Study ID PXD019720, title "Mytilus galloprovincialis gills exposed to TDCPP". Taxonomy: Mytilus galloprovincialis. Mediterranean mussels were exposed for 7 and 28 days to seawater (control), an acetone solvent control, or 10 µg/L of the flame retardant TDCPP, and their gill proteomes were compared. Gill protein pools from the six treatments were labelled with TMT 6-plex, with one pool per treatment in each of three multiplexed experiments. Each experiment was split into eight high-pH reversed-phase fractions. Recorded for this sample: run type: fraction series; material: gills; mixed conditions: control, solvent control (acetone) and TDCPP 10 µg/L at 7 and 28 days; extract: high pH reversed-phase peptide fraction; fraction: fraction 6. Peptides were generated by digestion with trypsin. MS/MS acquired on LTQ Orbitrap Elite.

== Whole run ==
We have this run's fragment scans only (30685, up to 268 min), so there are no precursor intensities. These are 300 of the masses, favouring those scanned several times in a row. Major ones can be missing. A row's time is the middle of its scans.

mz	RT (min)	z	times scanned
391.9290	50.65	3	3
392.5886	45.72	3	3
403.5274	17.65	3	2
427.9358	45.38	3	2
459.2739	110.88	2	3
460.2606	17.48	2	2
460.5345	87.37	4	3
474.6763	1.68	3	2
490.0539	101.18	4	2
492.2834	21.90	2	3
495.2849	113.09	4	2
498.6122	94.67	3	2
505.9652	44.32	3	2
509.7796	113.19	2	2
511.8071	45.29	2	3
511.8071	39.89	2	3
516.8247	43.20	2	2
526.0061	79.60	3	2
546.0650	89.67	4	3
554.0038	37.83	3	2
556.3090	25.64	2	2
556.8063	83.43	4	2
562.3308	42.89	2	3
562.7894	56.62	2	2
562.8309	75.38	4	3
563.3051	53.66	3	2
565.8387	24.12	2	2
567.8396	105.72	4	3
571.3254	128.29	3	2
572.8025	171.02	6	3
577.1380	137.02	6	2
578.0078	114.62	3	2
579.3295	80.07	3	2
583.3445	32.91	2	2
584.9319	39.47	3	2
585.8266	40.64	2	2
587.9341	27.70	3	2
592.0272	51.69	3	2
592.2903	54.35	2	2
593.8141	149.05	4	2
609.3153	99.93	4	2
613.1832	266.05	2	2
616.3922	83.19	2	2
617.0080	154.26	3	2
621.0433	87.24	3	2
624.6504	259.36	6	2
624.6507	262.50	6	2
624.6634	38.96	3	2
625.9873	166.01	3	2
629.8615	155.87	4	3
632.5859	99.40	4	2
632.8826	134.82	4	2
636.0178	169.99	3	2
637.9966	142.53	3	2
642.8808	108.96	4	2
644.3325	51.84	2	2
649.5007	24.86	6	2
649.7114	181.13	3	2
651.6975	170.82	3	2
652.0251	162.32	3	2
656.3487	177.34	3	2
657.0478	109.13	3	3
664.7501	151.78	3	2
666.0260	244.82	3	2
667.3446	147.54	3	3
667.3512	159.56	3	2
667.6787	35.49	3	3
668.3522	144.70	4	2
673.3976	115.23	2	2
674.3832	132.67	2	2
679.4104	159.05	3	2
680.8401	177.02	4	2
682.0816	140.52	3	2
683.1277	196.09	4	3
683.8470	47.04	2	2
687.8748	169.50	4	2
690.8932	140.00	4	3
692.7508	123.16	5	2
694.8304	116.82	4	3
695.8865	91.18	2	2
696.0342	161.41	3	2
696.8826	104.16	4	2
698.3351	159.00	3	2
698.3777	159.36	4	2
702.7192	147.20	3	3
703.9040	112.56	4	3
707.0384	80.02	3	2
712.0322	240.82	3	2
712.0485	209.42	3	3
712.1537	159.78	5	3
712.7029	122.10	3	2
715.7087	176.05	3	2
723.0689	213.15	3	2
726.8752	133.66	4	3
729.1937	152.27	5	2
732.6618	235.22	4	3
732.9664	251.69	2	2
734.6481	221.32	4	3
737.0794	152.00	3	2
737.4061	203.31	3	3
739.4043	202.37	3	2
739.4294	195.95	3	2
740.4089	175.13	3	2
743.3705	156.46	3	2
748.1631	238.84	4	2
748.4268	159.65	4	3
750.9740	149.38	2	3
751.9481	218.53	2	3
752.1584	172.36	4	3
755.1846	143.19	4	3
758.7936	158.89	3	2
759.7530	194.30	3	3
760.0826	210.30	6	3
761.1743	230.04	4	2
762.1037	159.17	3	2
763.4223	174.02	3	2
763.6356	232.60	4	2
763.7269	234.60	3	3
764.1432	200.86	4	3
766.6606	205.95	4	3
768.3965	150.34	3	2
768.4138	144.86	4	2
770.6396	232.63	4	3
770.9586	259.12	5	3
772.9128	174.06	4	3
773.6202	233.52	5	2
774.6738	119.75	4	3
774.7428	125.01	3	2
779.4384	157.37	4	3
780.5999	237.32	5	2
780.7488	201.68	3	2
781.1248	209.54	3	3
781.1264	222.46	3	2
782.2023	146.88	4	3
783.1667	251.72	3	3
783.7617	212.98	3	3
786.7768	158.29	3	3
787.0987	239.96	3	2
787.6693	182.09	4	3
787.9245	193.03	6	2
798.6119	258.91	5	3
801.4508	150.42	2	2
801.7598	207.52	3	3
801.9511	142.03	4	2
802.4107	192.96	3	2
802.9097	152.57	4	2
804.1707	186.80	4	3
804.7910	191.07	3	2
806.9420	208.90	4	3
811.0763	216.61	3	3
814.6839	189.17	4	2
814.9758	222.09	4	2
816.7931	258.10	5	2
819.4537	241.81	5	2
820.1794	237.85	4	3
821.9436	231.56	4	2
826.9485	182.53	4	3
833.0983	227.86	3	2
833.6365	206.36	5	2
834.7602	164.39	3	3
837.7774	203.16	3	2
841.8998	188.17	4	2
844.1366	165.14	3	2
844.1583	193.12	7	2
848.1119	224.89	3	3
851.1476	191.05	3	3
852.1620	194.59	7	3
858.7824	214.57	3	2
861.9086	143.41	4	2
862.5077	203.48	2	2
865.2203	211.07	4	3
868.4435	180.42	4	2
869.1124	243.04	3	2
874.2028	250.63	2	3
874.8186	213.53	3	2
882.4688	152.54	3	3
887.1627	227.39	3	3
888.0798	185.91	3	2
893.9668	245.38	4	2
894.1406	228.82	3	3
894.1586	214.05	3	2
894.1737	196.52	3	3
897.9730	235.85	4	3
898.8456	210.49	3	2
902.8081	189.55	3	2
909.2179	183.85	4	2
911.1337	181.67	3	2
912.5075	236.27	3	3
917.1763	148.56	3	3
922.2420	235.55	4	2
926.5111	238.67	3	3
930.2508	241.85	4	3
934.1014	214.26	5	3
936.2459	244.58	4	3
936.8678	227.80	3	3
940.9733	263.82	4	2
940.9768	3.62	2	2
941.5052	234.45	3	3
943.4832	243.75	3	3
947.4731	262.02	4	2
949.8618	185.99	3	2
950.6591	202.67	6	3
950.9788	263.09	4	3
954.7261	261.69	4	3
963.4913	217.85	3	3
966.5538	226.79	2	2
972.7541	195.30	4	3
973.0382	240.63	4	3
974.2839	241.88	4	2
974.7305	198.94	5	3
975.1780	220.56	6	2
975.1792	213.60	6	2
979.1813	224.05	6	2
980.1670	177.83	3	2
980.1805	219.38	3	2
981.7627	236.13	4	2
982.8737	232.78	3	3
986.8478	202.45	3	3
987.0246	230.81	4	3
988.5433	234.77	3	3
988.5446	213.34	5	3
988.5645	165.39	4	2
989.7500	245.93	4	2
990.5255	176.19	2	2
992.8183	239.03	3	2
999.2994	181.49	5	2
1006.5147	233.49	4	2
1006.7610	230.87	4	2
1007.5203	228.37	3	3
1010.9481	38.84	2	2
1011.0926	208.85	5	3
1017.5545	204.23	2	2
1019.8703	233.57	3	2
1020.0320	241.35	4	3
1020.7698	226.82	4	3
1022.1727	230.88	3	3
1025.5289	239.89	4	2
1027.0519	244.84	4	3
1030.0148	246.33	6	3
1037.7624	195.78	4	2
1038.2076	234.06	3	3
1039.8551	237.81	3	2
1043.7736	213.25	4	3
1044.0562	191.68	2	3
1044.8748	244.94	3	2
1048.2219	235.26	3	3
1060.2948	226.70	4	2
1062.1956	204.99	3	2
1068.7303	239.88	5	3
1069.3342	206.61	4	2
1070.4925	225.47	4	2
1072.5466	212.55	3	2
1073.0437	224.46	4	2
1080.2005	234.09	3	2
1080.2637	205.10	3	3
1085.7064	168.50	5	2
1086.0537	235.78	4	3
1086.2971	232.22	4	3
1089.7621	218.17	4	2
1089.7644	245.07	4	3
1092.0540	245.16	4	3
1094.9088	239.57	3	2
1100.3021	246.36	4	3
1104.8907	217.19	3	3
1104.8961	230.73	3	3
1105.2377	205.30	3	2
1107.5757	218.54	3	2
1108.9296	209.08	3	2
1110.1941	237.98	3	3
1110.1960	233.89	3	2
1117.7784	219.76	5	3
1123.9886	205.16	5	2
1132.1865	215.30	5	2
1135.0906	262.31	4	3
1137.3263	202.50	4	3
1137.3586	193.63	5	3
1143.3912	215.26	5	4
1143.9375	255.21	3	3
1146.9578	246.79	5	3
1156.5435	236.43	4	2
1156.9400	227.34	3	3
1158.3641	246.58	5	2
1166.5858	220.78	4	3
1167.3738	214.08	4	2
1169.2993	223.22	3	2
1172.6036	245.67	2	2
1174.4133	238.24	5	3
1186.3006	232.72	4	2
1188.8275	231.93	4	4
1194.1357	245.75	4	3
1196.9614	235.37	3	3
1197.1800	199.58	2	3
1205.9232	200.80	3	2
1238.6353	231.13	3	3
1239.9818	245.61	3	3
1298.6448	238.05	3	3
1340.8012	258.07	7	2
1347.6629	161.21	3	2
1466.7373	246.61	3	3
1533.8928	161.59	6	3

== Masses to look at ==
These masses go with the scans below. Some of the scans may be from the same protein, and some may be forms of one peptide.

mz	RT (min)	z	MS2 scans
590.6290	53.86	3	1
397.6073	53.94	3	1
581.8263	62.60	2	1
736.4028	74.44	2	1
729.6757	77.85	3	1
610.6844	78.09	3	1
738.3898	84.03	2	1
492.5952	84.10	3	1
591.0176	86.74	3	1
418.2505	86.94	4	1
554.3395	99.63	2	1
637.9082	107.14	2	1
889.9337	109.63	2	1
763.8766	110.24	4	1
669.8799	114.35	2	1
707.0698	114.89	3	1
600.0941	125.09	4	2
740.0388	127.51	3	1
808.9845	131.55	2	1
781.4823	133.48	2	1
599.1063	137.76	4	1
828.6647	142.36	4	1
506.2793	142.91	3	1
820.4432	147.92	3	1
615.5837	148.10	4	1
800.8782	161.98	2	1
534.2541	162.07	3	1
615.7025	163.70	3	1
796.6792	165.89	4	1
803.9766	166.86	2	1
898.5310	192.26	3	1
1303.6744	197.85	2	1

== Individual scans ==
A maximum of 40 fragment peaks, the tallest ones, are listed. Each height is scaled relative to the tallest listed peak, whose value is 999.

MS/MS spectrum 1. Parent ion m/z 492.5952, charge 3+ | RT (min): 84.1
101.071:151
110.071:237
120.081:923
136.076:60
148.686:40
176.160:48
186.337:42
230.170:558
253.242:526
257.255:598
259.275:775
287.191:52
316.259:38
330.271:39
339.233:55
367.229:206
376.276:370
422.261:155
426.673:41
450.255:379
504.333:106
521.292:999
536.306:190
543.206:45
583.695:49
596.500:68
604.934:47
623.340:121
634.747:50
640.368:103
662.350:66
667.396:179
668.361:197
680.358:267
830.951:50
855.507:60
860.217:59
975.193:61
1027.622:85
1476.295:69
Assignment: (tmt)-GYAFQGSC(cam)K(tmt) (prob. 99%)
Fragment matches:
- 376.276: y1+
- 536.306: y2+
- 623.340: y3+
- 680.358: y4+
- 287.191: b1+
- 450.255: b2+
- 521.292: b3+
- 668.361: b4+
- 662.350: y4-H2O+
- 422.261: a2+
- 640.368: a4+
- 101.071: Q immonium
- 120.081: F immonium
- 136.076: Y immonium
- 230.170: whole tag

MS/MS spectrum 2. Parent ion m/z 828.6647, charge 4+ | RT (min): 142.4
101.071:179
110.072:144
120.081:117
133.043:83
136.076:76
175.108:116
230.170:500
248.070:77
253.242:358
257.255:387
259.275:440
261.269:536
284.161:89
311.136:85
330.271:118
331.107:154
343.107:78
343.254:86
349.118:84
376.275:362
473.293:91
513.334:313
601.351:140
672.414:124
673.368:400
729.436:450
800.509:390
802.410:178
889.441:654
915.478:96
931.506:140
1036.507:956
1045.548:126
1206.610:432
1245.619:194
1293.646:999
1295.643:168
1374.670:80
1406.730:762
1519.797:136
Assignment: TTQDK(tmt)QNAEQAC(cam)STILSGIFSEC(cam)HK(tmt) (prob. 99%)
Fragment matches:
- 376.275: y1+
- 513.334: y2+
- 673.368: y3+
- 802.410: y4+
- 889.441: y5+
- 1036.507: y6+
- 1206.610: y8+
- 1293.646: y9+
- 1406.730: y10+
- 931.506: b6+
- 1045.548: b7+
- 1245.619: b9+
- 175.108: a2+
- 248.070: C(cam)S internal
- 331.107: C(cam)ST-H2O internal
- 349.118: C(cam)ST internal
- 473.293: DK(tmt) internal
- 601.351: QDK(tmt) internal
- 101.071: Q immonium
- 110.072: H immonium
- 120.081: F immonium
- 133.043: C(cam) immonium
- 230.170: whole tag

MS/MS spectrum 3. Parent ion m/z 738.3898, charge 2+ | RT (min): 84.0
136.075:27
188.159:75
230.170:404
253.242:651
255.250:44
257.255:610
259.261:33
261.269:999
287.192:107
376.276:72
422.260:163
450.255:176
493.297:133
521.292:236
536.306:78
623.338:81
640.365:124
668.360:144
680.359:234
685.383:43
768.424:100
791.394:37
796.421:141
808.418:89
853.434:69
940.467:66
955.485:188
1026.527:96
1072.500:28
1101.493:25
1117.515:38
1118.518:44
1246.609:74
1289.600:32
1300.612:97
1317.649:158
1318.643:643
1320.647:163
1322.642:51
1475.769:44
The same neutral mass as scan 1, in a different charge state and at about the same time. Shared peaks include that scan's b1+, b2+, b3+, b4+, y1+, y2+, y3+ and y4+.
Assignment: (tmt)-GYAFQGSC(cam)K(tmt) (prob. 99%)
Fragment matches:
- 376.276: y1+
- 536.306: y2+
- 623.338: y3+
- 680.359: y4+
- 808.418: y5+
- 955.485: y6+
- 1026.527: y7+
- 287.192: b1+
- 450.255: b2+
- 521.292: b3+
- 668.360: b4+
- 796.421: b5+
- 853.434: b6+
- 940.467: b7+
- 791.394: y5-NH3+
- 422.260: a2+
- 493.297: a3+
- 640.365: a4+
- 768.424: a5+
- 1475.769: parent+
- 136.075: Y immonium
- 230.170: whole tag

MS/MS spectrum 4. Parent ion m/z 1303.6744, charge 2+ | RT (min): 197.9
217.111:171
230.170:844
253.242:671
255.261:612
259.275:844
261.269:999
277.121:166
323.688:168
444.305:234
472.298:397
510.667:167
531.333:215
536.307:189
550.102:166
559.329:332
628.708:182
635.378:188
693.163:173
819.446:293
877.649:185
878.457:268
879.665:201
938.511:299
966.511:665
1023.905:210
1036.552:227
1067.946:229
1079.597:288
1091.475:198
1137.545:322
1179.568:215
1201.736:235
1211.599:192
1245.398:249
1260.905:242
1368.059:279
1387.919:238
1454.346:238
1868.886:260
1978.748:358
Assignment: (tmt)-LESPYFLYNLC(cam)VNEVC(cam)K(tmt) (prob. 99%)
Fragment matches:
- 536.307: y2+
- 635.378: y3+
- 878.457: y5+
- 472.298: b2+
- 559.329: b3+
- 819.446: b5+
- 966.511: b6+
- 1079.597: b7+
- 444.305: a2+
- 531.333: a3+
- 230.170: whole tag

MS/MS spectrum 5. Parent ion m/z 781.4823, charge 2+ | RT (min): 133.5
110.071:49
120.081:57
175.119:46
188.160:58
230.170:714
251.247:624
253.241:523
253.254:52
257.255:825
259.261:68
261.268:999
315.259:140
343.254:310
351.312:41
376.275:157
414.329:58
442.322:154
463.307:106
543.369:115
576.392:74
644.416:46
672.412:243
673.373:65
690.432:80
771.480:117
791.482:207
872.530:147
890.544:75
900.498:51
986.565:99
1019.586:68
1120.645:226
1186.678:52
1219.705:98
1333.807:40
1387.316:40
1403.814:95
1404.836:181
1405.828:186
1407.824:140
Assignment: (tmt)-LVTEVTNLSK(tmt) (prob. 99%)
Fragment matches:
- 376.275: y1+
- 463.307: y2+
- 576.392: y3+
- 690.432: y4+
- 791.482: y5+
- 890.544: y6+
- 1019.586: y7+
- 1120.645: y8+
- 1219.705: y9+
- 343.254: b1+
- 442.322: b2+
- 543.369: b3+
- 672.412: b4+
- 771.480: b5+
- 872.530: b6+
- 986.565: b7+
- 1186.678: b9+
- 315.259: a1+
- 414.329: a2+
- 644.416: a4+
- 230.170: whole tag

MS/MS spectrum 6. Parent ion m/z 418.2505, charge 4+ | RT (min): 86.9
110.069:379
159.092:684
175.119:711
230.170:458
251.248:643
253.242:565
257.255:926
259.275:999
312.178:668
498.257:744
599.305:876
Assignment: (tmt)-EK(tmt)EILTWHR (prob. 99%)
Fragment matches:
- 175.119: y1+
- 312.178: y2+
- 498.257: y3+
- 599.305: y4+
- 110.069: H immonium
- 159.092: W immonium
- 230.170: whole tag

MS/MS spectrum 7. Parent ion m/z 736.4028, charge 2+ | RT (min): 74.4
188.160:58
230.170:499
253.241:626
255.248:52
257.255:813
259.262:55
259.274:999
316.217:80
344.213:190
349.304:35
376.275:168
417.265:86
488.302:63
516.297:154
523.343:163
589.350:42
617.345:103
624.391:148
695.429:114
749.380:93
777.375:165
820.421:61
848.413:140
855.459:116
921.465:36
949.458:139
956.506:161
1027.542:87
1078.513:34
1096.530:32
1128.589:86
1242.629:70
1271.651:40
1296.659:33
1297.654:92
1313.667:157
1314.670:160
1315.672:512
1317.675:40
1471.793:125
Assignment: (tmt)-NTATC(cam)ATFK(tmt) (prob. 99%)
Fragment matches:
- 376.275: y1+
- 523.343: y2+
- 624.391: y3+
- 695.429: y4+
- 855.459: y5+
- 956.506: y6+
- 1027.542: y7+
- 1128.589: y8+
- 344.213: b1+
- 516.297: b3+
- 617.345: b4+
- 777.375: b5+
- 848.413: b6+
- 949.458: b7+
- 1096.530: b8+
- 1078.513: b8-H2O+
- 316.217: a1+
- 417.265: a2+
- 488.302: a3+
- 589.350: a4+
- 749.380: a5+
- 820.421: a6+
- 921.465: a7+
- 1471.793: parent+
- 230.170: whole tag

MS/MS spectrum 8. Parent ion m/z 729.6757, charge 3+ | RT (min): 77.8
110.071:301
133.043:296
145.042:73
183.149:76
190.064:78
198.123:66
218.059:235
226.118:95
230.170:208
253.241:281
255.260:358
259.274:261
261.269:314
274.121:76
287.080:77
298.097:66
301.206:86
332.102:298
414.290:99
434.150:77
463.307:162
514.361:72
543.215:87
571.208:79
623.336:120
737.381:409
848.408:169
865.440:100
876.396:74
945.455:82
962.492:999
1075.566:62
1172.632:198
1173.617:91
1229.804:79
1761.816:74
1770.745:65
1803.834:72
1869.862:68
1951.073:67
Assignment: C(cam)GNIC(cam)LC(cam)HPIPQNC(cam)SK(tmt) (prob. 99%)
Fragment matches:
- 463.307: y2+
- 623.336: y3+
- 737.381: y4+
- 865.440: y5+
- 962.492: y6+
- 1075.566: y7+
- 1172.632: y8+
- 218.059: b2+
- 332.102: b3+
- 848.408: y5-NH3+
- 945.455: y6-NH3+
- 133.043: a1+
- 190.064: a2+
- 198.123: PQ-CO internal
- 226.118: PQ internal
- 274.121: IC(cam) internal
- 298.097: C(cam)H internal
- 434.150: C(cam)LC(cam) internal
- 571.208: C(cam)LC(cam)H internal
- 110.071: H immonium
- 230.170: whole tag

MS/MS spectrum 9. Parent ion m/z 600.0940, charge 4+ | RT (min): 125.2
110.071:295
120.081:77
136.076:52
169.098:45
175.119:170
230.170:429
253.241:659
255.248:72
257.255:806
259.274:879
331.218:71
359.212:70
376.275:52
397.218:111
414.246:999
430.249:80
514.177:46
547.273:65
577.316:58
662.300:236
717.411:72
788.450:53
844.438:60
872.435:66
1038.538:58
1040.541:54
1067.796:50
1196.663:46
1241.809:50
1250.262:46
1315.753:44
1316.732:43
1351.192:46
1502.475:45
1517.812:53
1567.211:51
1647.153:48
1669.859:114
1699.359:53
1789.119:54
Assignment: (tmt)-EAFFK(tmt)DAPK(tmt)FDPAAR (prob. 98%)
Fragment matches:
- 175.119: y1+
- 414.246: y4+
- 359.212: b1+
- 430.249: b2+
- 577.316: b3+
- 1196.663: b6+
- 397.218: y4-NH3+
- 331.218: a1+
- 717.411: PK(tmt)FD internal
- 120.081: F immonium
- 230.170: whole tag

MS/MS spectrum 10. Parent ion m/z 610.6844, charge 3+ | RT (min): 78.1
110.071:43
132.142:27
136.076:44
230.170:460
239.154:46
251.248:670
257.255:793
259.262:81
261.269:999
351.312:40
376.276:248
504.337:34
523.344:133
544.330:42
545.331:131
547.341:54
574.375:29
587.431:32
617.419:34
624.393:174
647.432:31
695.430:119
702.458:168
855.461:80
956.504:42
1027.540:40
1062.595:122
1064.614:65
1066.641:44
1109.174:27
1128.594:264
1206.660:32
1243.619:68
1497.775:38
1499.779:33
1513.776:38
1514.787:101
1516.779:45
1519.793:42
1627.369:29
Against scan 7, the neutral mass is about 358.24 Da heavier. Recurring here: that scan's y1+, y2+, y3+, y4+, y5+, y6+, y7+ and y8+. Moved by the same mass: that scan's b1+ to 702.458 (b2+ here), b6+ to 1206.660 (b7+ here).
Assignment: (tmt)-K(tmt)N(deam)TATC(cam)ATFK(tmt) (prob. 99%)
Fragment matches:
- 376.276: y1+
- 523.344: y2+
- 624.393: y3+
- 695.430: y4+
- 855.461: y5+
- 956.504: y6+
- 1027.540: y7+
- 1128.594: y8+
- 1243.619: y9+
- 587.431: b1+
- 702.458: b2+
- 1206.660: b7+
- 230.170: whole tag

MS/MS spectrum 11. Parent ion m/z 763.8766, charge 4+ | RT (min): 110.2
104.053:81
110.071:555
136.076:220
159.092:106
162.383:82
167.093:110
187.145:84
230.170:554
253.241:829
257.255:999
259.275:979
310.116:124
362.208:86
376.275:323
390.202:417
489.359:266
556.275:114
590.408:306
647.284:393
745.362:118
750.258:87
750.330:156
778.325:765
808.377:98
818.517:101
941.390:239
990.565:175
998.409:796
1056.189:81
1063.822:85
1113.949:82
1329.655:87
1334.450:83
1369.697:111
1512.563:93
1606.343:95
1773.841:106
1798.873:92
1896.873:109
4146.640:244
Assignment: (tmt)-C(cam)PC(cam)MYGHDYYK(tmt)EGDEVTIK(tmt) (prob. 99%)
Fragment matches:
- 376.275: y1+
- 489.359: y2+
- 590.408: y3+
- 818.517: y5+
- 990.565: y7+
- 390.202: b1+
- 647.284: b3+
- 778.325: b4+
- 941.390: b5+
- 998.409: b6+
- 362.208: a1+
- 750.330: a4+
- 310.116: GHD internal
- 104.053: M immonium
- 110.071: H immonium
- 136.076: Y immonium
- 230.170: whole tag

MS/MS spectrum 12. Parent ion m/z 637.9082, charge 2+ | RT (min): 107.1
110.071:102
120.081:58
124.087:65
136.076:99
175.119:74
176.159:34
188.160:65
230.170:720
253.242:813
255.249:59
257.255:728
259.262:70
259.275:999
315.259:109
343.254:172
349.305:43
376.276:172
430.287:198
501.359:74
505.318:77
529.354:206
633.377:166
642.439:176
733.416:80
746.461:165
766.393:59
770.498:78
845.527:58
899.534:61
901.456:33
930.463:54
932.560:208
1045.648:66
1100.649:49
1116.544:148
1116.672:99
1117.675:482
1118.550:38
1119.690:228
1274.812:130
Assignment: (tmt)-LSVIQEK(tmt) (prob. 99%)
Fragment matches:
- 376.276: y1+
- 505.318: y2+
- 633.377: y3+
- 746.461: y4+
- 845.527: y5+
- 932.560: y6+
- 343.254: b1+
- 430.287: b2+
- 529.354: b3+
- 642.439: b4+
- 770.498: b5+
- 899.534: b6+
- 315.259: a1+
- 501.359: a3+
- 1274.812: parent+
- 230.170: whole tag

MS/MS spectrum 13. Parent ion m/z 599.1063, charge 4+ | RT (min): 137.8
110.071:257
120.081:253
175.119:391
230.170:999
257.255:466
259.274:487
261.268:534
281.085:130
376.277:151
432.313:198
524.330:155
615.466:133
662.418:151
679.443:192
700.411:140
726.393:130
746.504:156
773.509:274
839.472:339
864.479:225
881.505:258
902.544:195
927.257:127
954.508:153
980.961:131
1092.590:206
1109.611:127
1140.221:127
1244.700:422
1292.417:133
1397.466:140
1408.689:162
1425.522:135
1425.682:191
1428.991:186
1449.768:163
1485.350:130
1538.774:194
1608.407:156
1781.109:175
Assignment: none found

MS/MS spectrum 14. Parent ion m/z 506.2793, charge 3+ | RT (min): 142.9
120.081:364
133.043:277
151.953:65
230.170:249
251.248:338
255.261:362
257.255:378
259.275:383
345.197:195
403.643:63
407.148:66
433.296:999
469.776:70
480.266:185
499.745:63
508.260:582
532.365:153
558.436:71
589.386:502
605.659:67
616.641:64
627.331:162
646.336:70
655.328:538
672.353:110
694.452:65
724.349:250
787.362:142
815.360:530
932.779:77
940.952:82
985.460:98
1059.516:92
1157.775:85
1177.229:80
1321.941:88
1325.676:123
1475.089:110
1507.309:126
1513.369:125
Assignment: (tmt)-DYFC(cam)IGVGK(tmt) (prob. 99%)
Fragment matches:
- 433.296: y2+
- 532.365: y3+
- 589.386: y4+
- 345.197: b1+
- 508.260: b2+
- 655.328: b3+
- 815.360: b4+
- 985.460: b6+
- 480.266: a2+
- 627.331: a3+
- 787.362: a4+
- 120.081: F immonium
- 133.043: C(cam) immonium
- 230.170: whole tag

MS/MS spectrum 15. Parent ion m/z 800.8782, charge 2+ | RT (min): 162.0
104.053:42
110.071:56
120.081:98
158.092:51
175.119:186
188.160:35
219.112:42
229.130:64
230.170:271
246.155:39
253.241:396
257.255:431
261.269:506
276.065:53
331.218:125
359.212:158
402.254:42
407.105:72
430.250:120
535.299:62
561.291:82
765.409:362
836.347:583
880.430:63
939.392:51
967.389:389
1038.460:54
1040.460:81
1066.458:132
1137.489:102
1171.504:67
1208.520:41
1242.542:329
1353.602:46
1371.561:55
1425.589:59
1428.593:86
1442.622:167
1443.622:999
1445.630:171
Assignment: (tmt)-EAMC(cam)DMVAAFAR (prob. 99%)
Fragment matches:
- 175.119: y1+
- 246.155: y2+
- 535.299: y5+
- 765.409: y7+
- 880.430: y8+
- 1040.460: y9+
- 1171.504: y10+
- 1242.542: y11+
- 359.212: b1+
- 430.250: b2+
- 561.291: b3+
- 836.347: b5+
- 967.389: b6+
- 1066.458: b7+
- 1137.489: b8+
- 1208.520: b9+
- 158.092: y1-NH3+
- 229.130: y2-NH3+
- 331.218: a1+
- 402.254: a2+
- 939.392: a6+
- 1038.460: a7+
- 219.112: AF internal
- 276.065: C(cam)D internal
- 407.105: MC(cam)D internal
- 104.053: M immonium
- 120.081: F immonium
- 230.170: whole tag

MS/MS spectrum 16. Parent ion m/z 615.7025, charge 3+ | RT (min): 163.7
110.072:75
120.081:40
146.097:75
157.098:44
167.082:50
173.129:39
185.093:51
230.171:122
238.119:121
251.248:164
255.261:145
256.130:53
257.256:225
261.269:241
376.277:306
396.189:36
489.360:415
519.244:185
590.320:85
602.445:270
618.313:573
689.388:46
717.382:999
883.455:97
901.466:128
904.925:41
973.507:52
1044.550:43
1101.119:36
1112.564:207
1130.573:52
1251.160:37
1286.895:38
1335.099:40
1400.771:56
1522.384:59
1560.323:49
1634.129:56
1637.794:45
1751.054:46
Assignment: (tmt)-C(cam)EVVPSAASLLIK(tmt) (prob. 99%)
Fragment matches:
- 376.277: y1+
- 489.360: y2+
- 602.445: y3+
- 519.244: b2+
- 618.313: b3+
- 717.382: b4+
- 901.466: b6+
- 1130.573: b9+
- 883.455: b6-H2O+
- 1112.564: b9-H2O+
- 590.320: a3+
- 689.388: a4+
- 157.098: PS-CO internal
- 167.082: PS-H2O internal
- 185.093: PS internal
- 238.119: PSA-H2O internal
- 256.130: PSA internal
- 230.171: whole tag

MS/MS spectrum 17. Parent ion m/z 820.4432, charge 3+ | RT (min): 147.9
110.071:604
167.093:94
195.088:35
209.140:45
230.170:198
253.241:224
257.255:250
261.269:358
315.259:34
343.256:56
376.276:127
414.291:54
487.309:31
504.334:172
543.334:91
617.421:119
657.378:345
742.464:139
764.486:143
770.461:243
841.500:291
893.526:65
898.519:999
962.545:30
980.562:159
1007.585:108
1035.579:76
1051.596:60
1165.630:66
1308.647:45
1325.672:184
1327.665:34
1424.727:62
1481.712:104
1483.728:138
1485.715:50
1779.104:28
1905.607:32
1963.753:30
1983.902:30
Assignment: (tmt)-LAENIAGHVC(cam)NASEFLQK(tmt) (prob. 99%)
Fragment matches:
- 376.276: y1+
- 504.334: y2+
- 617.421: y3+
- 764.486: y4+
- 893.526: y5+
- 980.562: y6+
- 1051.596: y7+
- 1325.672: y9+
- 1424.727: y10+
- 343.256: b1+
- 414.291: b2+
- 543.334: b3+
- 657.378: b4+
- 770.461: b5+
- 841.500: b6+
- 898.519: b7+
- 1035.579: b8+
- 487.309: y2-NH3+
- 962.545: y6-H2O+
- 1308.647: y9-NH3+
- 315.259: a1+
- 742.464: a5+
- 1007.585: a8+
- 167.093: GH-CO internal
- 195.088: GH internal
- 110.071: H immonium
- 230.170: whole tag

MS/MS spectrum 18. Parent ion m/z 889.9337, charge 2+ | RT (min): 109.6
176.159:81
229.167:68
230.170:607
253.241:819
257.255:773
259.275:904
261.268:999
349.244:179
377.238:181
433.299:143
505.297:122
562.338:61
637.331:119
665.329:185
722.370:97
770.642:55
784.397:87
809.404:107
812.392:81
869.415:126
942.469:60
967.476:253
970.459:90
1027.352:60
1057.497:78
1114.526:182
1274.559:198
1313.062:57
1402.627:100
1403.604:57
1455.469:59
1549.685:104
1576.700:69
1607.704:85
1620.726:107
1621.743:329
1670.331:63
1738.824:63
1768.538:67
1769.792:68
Assignment: (tmt)-FQC(cam)FGTSC(cam)EGK(tmt) (prob. 99%)
Fragment matches:
- 433.299: y2+
- 562.338: y3+
- 722.370: y4+
- 809.404: y5+
- 967.476: y7+
- 1114.526: y8+
- 1274.559: y9+
- 1402.627: y10+
- 377.238: b1+
- 505.297: b2+
- 665.329: b3+
- 812.392: b4+
- 869.415: b5+
- 970.459: b6+
- 1057.497: b7+
- 1403.604: b10+
- 349.244: a1+
- 637.331: a3+
- 784.397: a4+
- 942.469: a6+
- 230.170: whole tag

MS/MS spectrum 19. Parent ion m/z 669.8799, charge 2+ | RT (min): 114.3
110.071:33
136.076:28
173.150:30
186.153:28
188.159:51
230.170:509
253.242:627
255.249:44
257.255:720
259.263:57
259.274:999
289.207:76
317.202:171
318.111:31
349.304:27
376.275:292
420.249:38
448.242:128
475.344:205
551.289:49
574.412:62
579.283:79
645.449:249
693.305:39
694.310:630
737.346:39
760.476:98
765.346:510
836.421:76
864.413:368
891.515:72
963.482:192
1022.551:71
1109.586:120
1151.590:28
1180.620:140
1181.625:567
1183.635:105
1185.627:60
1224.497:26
Assignment: (tmt)-SMMDAVVK(tmt) (prob. 99%)
Fragment matches:
- 376.275: y1+
- 475.344: y2+
- 574.412: y3+
- 645.449: y4+
- 760.476: y5+
- 891.515: y6+
- 1022.551: y7+
- 317.202: b1+
- 448.242: b2+
- 579.283: b3+
- 694.310: b4+
- 765.346: b5+
- 864.413: b6+
- 963.482: b7+
- 289.207: a1+
- 420.249: a2+
- 551.289: a3+
- 737.346: a5+
- 836.421: a6+
- 318.111: MDA internal
- 230.170: whole tag

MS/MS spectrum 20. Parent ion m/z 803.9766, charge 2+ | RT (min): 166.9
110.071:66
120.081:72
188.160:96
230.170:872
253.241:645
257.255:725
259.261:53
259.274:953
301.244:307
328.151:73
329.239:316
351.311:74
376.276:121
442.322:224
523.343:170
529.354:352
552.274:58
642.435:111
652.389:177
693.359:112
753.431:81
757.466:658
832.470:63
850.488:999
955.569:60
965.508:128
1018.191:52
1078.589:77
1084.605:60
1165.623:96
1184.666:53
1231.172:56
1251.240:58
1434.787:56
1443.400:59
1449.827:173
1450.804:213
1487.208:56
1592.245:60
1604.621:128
Assignment: (tmt)-VLSIDPTEFK(tmt) (prob. 99%)
Fragment matches:
- 376.276: y1+
- 523.343: y2+
- 652.389: y3+
- 753.431: y4+
- 850.488: y5+
- 965.508: y6+
- 1078.589: y7+
- 1165.623: y8+
- 329.239: b1+
- 442.322: b2+
- 529.354: b3+
- 642.435: b4+
- 757.466: b5+
- 955.569: b7+
- 1084.605: b8+
- 832.470: y5-H2O+
- 301.244: a1+
- 328.151: PTE internal
- 120.081: F immonium
- 230.170: whole tag

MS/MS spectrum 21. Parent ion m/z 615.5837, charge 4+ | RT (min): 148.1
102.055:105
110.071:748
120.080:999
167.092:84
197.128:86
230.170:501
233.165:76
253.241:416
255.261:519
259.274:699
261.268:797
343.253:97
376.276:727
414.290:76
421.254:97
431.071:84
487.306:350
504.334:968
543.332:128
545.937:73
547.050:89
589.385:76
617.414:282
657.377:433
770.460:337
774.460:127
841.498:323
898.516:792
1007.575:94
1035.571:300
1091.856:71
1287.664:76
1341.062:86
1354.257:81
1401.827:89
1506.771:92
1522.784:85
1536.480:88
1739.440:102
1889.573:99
The same neutral mass as scan 17, in a different charge state and at about the same time. Shared peaks include that scan's b4+, b5+, b6+, b7+, b8+, y1+, y2+ and y3+.
Assignment: (tmt)-LAENIAGHVC(cam)NASEFLQK(tmt) (prob. 99%)
Fragment matches:
- 376.276: y1+
- 504.334: y2+
- 617.414: y3+
- 343.253: b1+
- 414.290: b2+
- 543.332: b3+
- 657.377: b4+
- 770.460: b5+
- 841.498: b6+
- 898.516: b7+
- 1035.571: b8+
- 487.306: y2-NH3+
- 1007.575: a8+
- 102.055: E immonium
- 110.071: H immonium
- 120.080: F immonium
- 230.170: whole tag

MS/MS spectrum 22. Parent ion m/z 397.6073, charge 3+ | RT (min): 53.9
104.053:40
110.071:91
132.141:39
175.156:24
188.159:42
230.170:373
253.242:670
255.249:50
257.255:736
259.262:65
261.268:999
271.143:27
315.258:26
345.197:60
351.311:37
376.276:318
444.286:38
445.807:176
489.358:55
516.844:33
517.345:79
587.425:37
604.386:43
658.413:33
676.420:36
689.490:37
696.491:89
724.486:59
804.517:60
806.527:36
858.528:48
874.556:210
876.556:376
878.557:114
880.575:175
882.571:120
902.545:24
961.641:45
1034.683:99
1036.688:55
Assignment: no peptide assigned

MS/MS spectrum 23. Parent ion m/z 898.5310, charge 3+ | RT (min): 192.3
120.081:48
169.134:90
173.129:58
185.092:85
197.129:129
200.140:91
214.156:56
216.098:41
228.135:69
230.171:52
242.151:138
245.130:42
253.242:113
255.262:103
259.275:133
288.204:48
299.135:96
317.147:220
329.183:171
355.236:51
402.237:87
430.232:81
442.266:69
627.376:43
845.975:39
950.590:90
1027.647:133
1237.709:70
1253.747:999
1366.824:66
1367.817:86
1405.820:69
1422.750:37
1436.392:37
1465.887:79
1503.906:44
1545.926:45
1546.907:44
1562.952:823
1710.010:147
Assignment: TTNIISIQLFPVIPEGK(tmt)PVELR (prob. 90%)
Fragment matches:
- 288.204: y2+
- 1027.647: y7+
- 1253.747: y9+
- 627.376: y9++
- 1366.824: y10+
- 1465.887: y11+
- 1562.952: y12+
- 1710.010: y13+
- 317.147: b3+
- 430.232: b4+
- 1545.926: y12-NH3+
- 185.092: b2-H2O+
- 299.135: b3-H2O+
- 402.237: a4+
- 169.134: PV-CO internal
- 197.129: PV internal
- 200.140: NI-CO internal
- 214.156: IQ-CO internal
- 216.098: TN internal
- 228.135: NI internal
- 242.151: IQ internal
- 245.130: FP internal
- 329.183: TNI internal
- 355.236: IQL internal
- 442.266: TNII internal
- 120.081: F immonium
- 230.171: whole tag
- 1367.817: y10+ isotope

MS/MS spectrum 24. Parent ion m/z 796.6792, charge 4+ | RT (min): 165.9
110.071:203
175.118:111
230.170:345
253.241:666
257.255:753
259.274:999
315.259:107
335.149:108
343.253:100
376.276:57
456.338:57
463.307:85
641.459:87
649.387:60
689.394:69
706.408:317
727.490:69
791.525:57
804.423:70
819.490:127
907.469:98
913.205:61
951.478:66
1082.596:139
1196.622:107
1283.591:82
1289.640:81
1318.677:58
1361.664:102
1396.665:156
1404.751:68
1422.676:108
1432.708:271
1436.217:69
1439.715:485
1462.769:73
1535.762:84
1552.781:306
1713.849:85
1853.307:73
Assignment: (tmt)-LK(tmt)WAEASC(cam)NIINEDLFK(tmt)EC(cam)R (prob. 90%)
Fragment matches:
- 175.118: y1+
- 335.149: y2+
- 1196.622: y7+
- 1439.715: y9+
- 1552.781: y10+
- 343.253: b1+
- 1404.751: b8+
- 804.423: y4-NH3+
- 951.478: y5-NH3+
- 1422.676: y9-NH3+
- 1535.762: y10-NH3+
- 315.259: a1+
- 230.170: whole tag

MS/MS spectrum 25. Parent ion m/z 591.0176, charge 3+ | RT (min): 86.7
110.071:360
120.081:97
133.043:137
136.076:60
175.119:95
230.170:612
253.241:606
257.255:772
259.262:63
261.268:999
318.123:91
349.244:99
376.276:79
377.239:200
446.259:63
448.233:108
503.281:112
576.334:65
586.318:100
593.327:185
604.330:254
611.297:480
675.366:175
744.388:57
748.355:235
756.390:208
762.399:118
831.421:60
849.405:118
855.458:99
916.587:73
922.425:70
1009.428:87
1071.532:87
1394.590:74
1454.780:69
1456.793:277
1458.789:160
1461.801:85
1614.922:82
Assignment: (tmt)-LK(tmt)SEVYGC(cam)K(tmt) (prob. 90%)
Fragment matches:
- 376.276: y1+
- 593.327: y3+
- 756.390: y4+
- 855.458: y5+
- 1071.532: y7+
- 916.587: b4+
- 133.043: C(cam) immonium
- 136.076: Y immonium
- 230.170: whole tag

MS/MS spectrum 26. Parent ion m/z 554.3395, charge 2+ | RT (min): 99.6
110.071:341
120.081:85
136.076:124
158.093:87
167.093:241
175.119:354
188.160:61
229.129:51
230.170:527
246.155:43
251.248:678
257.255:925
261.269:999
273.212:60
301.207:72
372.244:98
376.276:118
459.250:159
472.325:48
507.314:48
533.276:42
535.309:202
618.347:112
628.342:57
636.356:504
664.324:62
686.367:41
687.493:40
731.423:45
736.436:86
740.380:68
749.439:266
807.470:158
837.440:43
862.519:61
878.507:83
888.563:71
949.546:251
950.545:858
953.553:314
Assignment: (tmt)-AAYTILAR (prob. 99%)
Fragment matches:
- 175.119: y1+
- 246.155: y2+
- 472.325: y4+
- 736.436: y6+
- 807.470: y7+
- 301.207: b1+
- 372.244: b2+
- 535.309: b3+
- 636.356: b4+
- 749.439: b5+
- 862.519: b6+
- 158.093: y1-NH3+
- 229.129: y2-NH3+
- 618.347: b4-H2O+
- 731.423: b5-H2O+
- 273.212: a1+
- 507.314: a3+
- 136.076: Y immonium
- 230.170: whole tag

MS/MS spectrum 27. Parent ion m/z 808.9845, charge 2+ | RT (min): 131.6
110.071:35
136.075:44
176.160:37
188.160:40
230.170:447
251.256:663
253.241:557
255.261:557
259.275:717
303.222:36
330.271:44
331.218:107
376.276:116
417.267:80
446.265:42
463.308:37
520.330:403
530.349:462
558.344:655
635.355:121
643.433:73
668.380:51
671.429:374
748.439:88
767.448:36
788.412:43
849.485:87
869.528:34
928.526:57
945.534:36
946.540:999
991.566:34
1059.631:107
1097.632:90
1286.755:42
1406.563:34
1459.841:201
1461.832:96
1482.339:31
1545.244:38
Assignment: (tmt)-TNIIPTIDGSK(tmt) (prob. 99%)
Fragment matches:
- 376.276: y1+
- 463.308: y2+
- 520.330: y3+
- 635.355: y4+
- 748.439: y5+
- 849.485: y6+
- 946.540: y7+
- 1059.631: y8+
- 1286.755: y10+
- 331.218: b1+
- 558.344: b3+
- 671.429: b4+
- 869.528: b6+
- 1097.632: b8+
- 928.526: y7-H2O+
- 303.222: a1+
- 417.267: a2+
- 530.349: a3+
- 643.433: a4+
- 230.170: whole tag

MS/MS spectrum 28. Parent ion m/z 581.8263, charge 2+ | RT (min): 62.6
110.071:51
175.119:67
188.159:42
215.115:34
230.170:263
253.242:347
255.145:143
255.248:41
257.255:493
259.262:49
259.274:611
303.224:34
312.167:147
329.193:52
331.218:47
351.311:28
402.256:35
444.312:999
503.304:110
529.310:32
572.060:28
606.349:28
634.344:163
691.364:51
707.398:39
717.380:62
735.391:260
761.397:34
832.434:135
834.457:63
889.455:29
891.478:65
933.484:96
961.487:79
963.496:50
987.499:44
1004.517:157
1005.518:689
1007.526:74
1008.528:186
Assignment: (tmt)-TATMTVGPR (prob. 99%)
Fragment matches:
- 175.119: y1+
- 329.193: y3+
- 529.310: y5+
- 761.397: y7+
- 832.434: y8+
- 331.218: b1+
- 402.256: b2+
- 503.304: b3+
- 634.344: b4+
- 735.391: b5+
- 834.457: b6+
- 891.478: b7+
- 255.145: y2-NH3+
- 312.167: y3-NH3+
- 717.380: b5-H2O+
- 303.224: a1+
- 606.349: a4+
- 707.398: a5+
- 230.170: whole tag

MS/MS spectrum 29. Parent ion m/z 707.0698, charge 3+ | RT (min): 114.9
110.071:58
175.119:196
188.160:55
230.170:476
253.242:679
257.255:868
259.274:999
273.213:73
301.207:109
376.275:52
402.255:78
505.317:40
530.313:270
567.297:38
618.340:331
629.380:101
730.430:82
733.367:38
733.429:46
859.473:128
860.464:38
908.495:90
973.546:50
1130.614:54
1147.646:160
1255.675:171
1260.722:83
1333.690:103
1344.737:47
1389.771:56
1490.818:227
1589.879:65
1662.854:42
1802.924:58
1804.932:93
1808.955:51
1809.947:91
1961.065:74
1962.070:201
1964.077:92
Assignment: (tmt)-ATQVTEIGK(tmt)DC(cam)IGLR (prob. 99%)
Fragment matches:
- 175.119: y1+
- 618.340: y5+
- 733.367: y6+
- 1147.646: y8+
- 1260.722: y9+
- 1389.771: y10+
- 1490.818: y11+
- 1589.879: y12+
- 301.207: b1+
- 402.255: b2+
- 530.313: b3+
- 629.380: b4+
- 730.430: b5+
- 859.473: b6+
- 1130.614: y8-NH3+
- 273.213: a1+
- 230.170: whole tag

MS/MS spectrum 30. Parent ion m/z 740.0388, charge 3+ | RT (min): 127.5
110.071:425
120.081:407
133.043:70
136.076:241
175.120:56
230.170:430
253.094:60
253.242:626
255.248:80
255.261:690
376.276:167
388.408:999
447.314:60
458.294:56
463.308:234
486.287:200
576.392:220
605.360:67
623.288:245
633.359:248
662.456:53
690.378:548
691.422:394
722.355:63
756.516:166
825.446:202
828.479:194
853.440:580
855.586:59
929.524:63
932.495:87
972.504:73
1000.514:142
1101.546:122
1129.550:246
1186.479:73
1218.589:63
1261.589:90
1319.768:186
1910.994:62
Assignment: (tmt)-GAGAFGYFEC(cam)THDISK(tmt) (prob. 99%)
Fragment matches:
- 376.276: y1+
- 463.308: y2+
- 576.392: y3+
- 691.422: y4+
- 828.479: y5+
- 929.524: y6+
- 1218.589: y8+
- 486.287: b4+
- 633.359: b5+
- 690.378: b6+
- 853.440: b7+
- 1000.514: b8+
- 1129.550: b9+
- 458.294: a4+
- 605.360: a5+
- 825.446: a7+
- 253.094: HD internal
- 110.071: H immonium
- 120.081: F immonium
- 133.043: C(cam) immonium
- 136.076: Y immonium
- 230.170: whole tag

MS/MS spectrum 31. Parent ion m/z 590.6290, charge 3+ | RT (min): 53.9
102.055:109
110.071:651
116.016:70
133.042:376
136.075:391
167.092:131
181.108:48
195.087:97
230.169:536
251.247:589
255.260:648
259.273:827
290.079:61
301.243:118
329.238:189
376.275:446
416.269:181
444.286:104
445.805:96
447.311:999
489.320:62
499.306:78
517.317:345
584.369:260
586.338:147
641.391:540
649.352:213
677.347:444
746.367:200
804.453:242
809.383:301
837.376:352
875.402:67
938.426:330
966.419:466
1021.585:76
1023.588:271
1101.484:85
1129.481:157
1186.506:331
Assignment: (tmt)-VSTC(cam)C(cam)EYGHAK(tmt) (prob. 99%)
Fragment matches:
- 376.275: y1+
- 447.311: y2+
- 584.369: y3+
- 641.391: y4+
- 804.453: y5+
- 329.238: b1+
- 416.269: b2+
- 517.317: b3+
- 677.347: b4+
- 837.376: b5+
- 966.419: b6+
- 1129.481: b7+
- 1186.506: b8+
- 499.306: b3-H2O+
- 301.243: a1+
- 489.320: a3+
- 649.352: a4+
- 809.383: a5+
- 938.426: a6+
- 1101.484: a7+
- 167.092: GH-CO internal
- 195.087: GH internal
- 290.079: C(cam)E internal
- 102.055: E immonium
- 110.071: H immonium
- 133.042: C(cam) immonium
- 136.075: Y immonium
- 230.169: whole tag

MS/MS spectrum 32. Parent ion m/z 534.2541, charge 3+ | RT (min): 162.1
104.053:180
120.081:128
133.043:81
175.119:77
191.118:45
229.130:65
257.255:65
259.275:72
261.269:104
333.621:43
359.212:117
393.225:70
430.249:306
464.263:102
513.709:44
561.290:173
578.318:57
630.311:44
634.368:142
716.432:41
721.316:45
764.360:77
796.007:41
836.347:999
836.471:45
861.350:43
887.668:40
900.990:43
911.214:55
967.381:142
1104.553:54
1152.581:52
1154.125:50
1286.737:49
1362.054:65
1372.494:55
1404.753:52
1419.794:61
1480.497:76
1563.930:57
The same neutral mass as scan 15, at another charge and at about the same time. Shared peaks include scan 15's b1+, b2+, b3+, b5+, b6+ and y1+.
Assignment: (tmt)-EAMC(cam)DMVAAFAR (prob. 99%)
Fragment matches:
- 175.119: y1+
- 393.225: y3+
- 464.263: y4+
- 634.368: y6+
- 359.212: b1+
- 430.249: b2+
- 561.290: b3+
- 721.316: b4+
- 836.347: b5+
- 967.381: b6+
- 229.130: y2-NH3+
- 104.053: M immonium
- 120.081: F immonium
- 133.043: C(cam) immonium

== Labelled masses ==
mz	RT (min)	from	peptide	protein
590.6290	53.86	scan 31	(tmt)-VSTC(cam)C(cam)EYGHAK(tmt)	DUF4590 domain-containing protein (A0A8B6GM98)
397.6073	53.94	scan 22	unassigned	-
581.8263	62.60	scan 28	(tmt)-TATMTVGPR	Catalase (A0A8B6BJ32)
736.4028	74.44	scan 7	(tmt)-NTATC(cam)ATFK(tmt)	Uncharacterized protein (A0A8B6EA84)
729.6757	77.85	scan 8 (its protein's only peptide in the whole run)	C(cam)GNIC(cam)LC(cam)HPIPQNC(cam)SK(tmt)	Uncharacterized protein (A0A8B6BXB2) (rests on one peptide)
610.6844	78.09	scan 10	(tmt)-K(tmt)N(deam)TATC(cam)ATFK(tmt)	Uncharacterized protein (A0A8B6EA84)
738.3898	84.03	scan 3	(tmt)-GYAFQGSC(cam)K(tmt)	SCO-spondin (A0A8B6DPQ0)
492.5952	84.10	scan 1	(tmt)-GYAFQGSC(cam)K(tmt)	SCO-spondin (A0A8B6DPQ0)
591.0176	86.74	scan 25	(tmt)-LK(tmt)SEVYGC(cam)K(tmt)	Uncharacterized protein (A0A8B6EA84)
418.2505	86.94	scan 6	(tmt)-EK(tmt)EILTWHR	Gamma-glutamyltranspeptidase / glutathione hydrolase / leukotriene-C4 hydrolase (A0A8B6DYN1)
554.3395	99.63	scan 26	(tmt)-AAYTILAR	Gamma-glutamyltranspeptidase / glutathione hydrolase / leukotriene-C4 hydrolase (A0A8B6DYN1)
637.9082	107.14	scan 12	(tmt)-LSVIQEK(tmt)	DUF4590 domain-containing protein (A0A8B6GM98)
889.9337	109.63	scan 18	(tmt)-FQC(cam)FGTSC(cam)EGK(tmt)	SCO-spondin (A0A8B6DPQ0)
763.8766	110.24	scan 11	(tmt)-C(cam)PC(cam)MYGHDYYK(tmt)EGDEVTIK(tmt)	SCO-spondin (A0A8B6DPQ0)
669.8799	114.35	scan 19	(tmt)-SMMDAVVK(tmt)	Phosphoglycerate kinase (A0A8B6G107)
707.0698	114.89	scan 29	(tmt)-ATQVTEIGK(tmt)DC(cam)IGLR	Coatomer subunit alpha (A0A8B6EAM9)
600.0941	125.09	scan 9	(tmt)-EAFFK(tmt)DAPK(tmt)FDPAAR	Septin 7 (A0A8B6EAT0)
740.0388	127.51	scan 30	(tmt)-GAGAFGYFEC(cam)THDISK(tmt)	Catalase (A0A8B6BJ32)
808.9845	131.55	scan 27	(tmt)-TNIIPTIDGSK(tmt)	SCO-spondin (A0A8B6DPQ0)
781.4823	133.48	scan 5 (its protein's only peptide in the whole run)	(tmt)-LVTEVTNLSK(tmt)	H-type lectin domain-containing protein (A0A8B6BIQ7) (rests on one peptide)
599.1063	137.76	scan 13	unassigned	-
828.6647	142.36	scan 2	TTQDK(tmt)QNAEQAC(cam)STILSGIFSEC(cam)HK(tmt)	SCO-spondin (A0A8B6DPQ0)
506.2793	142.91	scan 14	(tmt)-DYFC(cam)IGVGK(tmt)	Uncharacterized protein (A0A8B6EA84)
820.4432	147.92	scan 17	(tmt)-LAENIAGHVC(cam)NASEFLQK(tmt)	Catalase (A0A8B6BJ32)
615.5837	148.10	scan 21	(tmt)-LAENIAGHVC(cam)NASEFLQK(tmt)	Catalase (A0A8B6BJ32)
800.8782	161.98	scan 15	(tmt)-EAMC(cam)DMVAAFAR	SCO-spondin (A0A8B6DPQ0)
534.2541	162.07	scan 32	(tmt)-EAMC(cam)DMVAAFAR	SCO-spondin (A0A8B6DPQ0)
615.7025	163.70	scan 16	(tmt)-C(cam)EVVPSAASLLIK(tmt)	Large ribosomal subunit protein uL11 (A0A8B6CEW5)
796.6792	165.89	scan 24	(tmt)-LK(tmt)WAEASC(cam)NIINEDLFK(tmt)EC(cam)R	SCO-spondin (A0A8B6DPQ0)
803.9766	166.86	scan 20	(tmt)-VLSIDPTEFK(tmt)	Coatomer subunit alpha (A0A8B6EAM9)
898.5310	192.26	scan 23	TTNIISIQLFPVIPEGK(tmt)PVELR	SCO-spondin (A0A8B6DPQ0)
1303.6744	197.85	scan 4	(tmt)-LESPYFLYNLC(cam)VNEVC(cam)K(tmt)	SCO-spondin (A0A8B6DPQ0)

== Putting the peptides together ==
- Scans 1, 2, 3, 4, 11, 15, 18, 23, 24, 27 and 32: 9 peptides of SCO-spondin (MGAL_10B040589, A0A8B6DPQ0). These scans cover residues 421-462, 853-864, 1050-1068, 1106-1114, 1281-1300, 1453-1463, 1959-1969 and 2730-2751 of its 4032 residues.
- Scans 6 and 26: 2 peptides of Gamma-glutamyltranspeptidase / glutathione hydrolase / leukotriene-C4 hydrolase (MGAL_10B013289, A0A8B6DYN1). These scans cover residues 160-167 and 368-376 of its 637 residues.
- Scans 7, 10, 14 and 25: 4 peptides of Uncharacterized protein (MGAL_10B061575, A0A8B6EA84). These scans cover residues 83-92, 130-138 and 217-225 of its 314 residues.
- Scans 12 and 31: 2 peptides of DUF4590 domain-containing protein (MGAL_10B080377, A0A8B6GM98). These scans cover residues 589-599 and 1245-1251 of its 1731 residues.
- Scans 17, 21, 28 and 30: 3 peptides of Catalase (MGAL_10B010952, A0A8B6BJ32). These scans cover residues 35-43, 74-89 and 455-472 of its 511 residues.
- Scans 20 and 29: 2 peptides of Coatomer subunit alpha (MGAL_10B085042, A0A8B6EAM9). These scans cover residues 591-600 and 1204-1218 of its 1225 residues.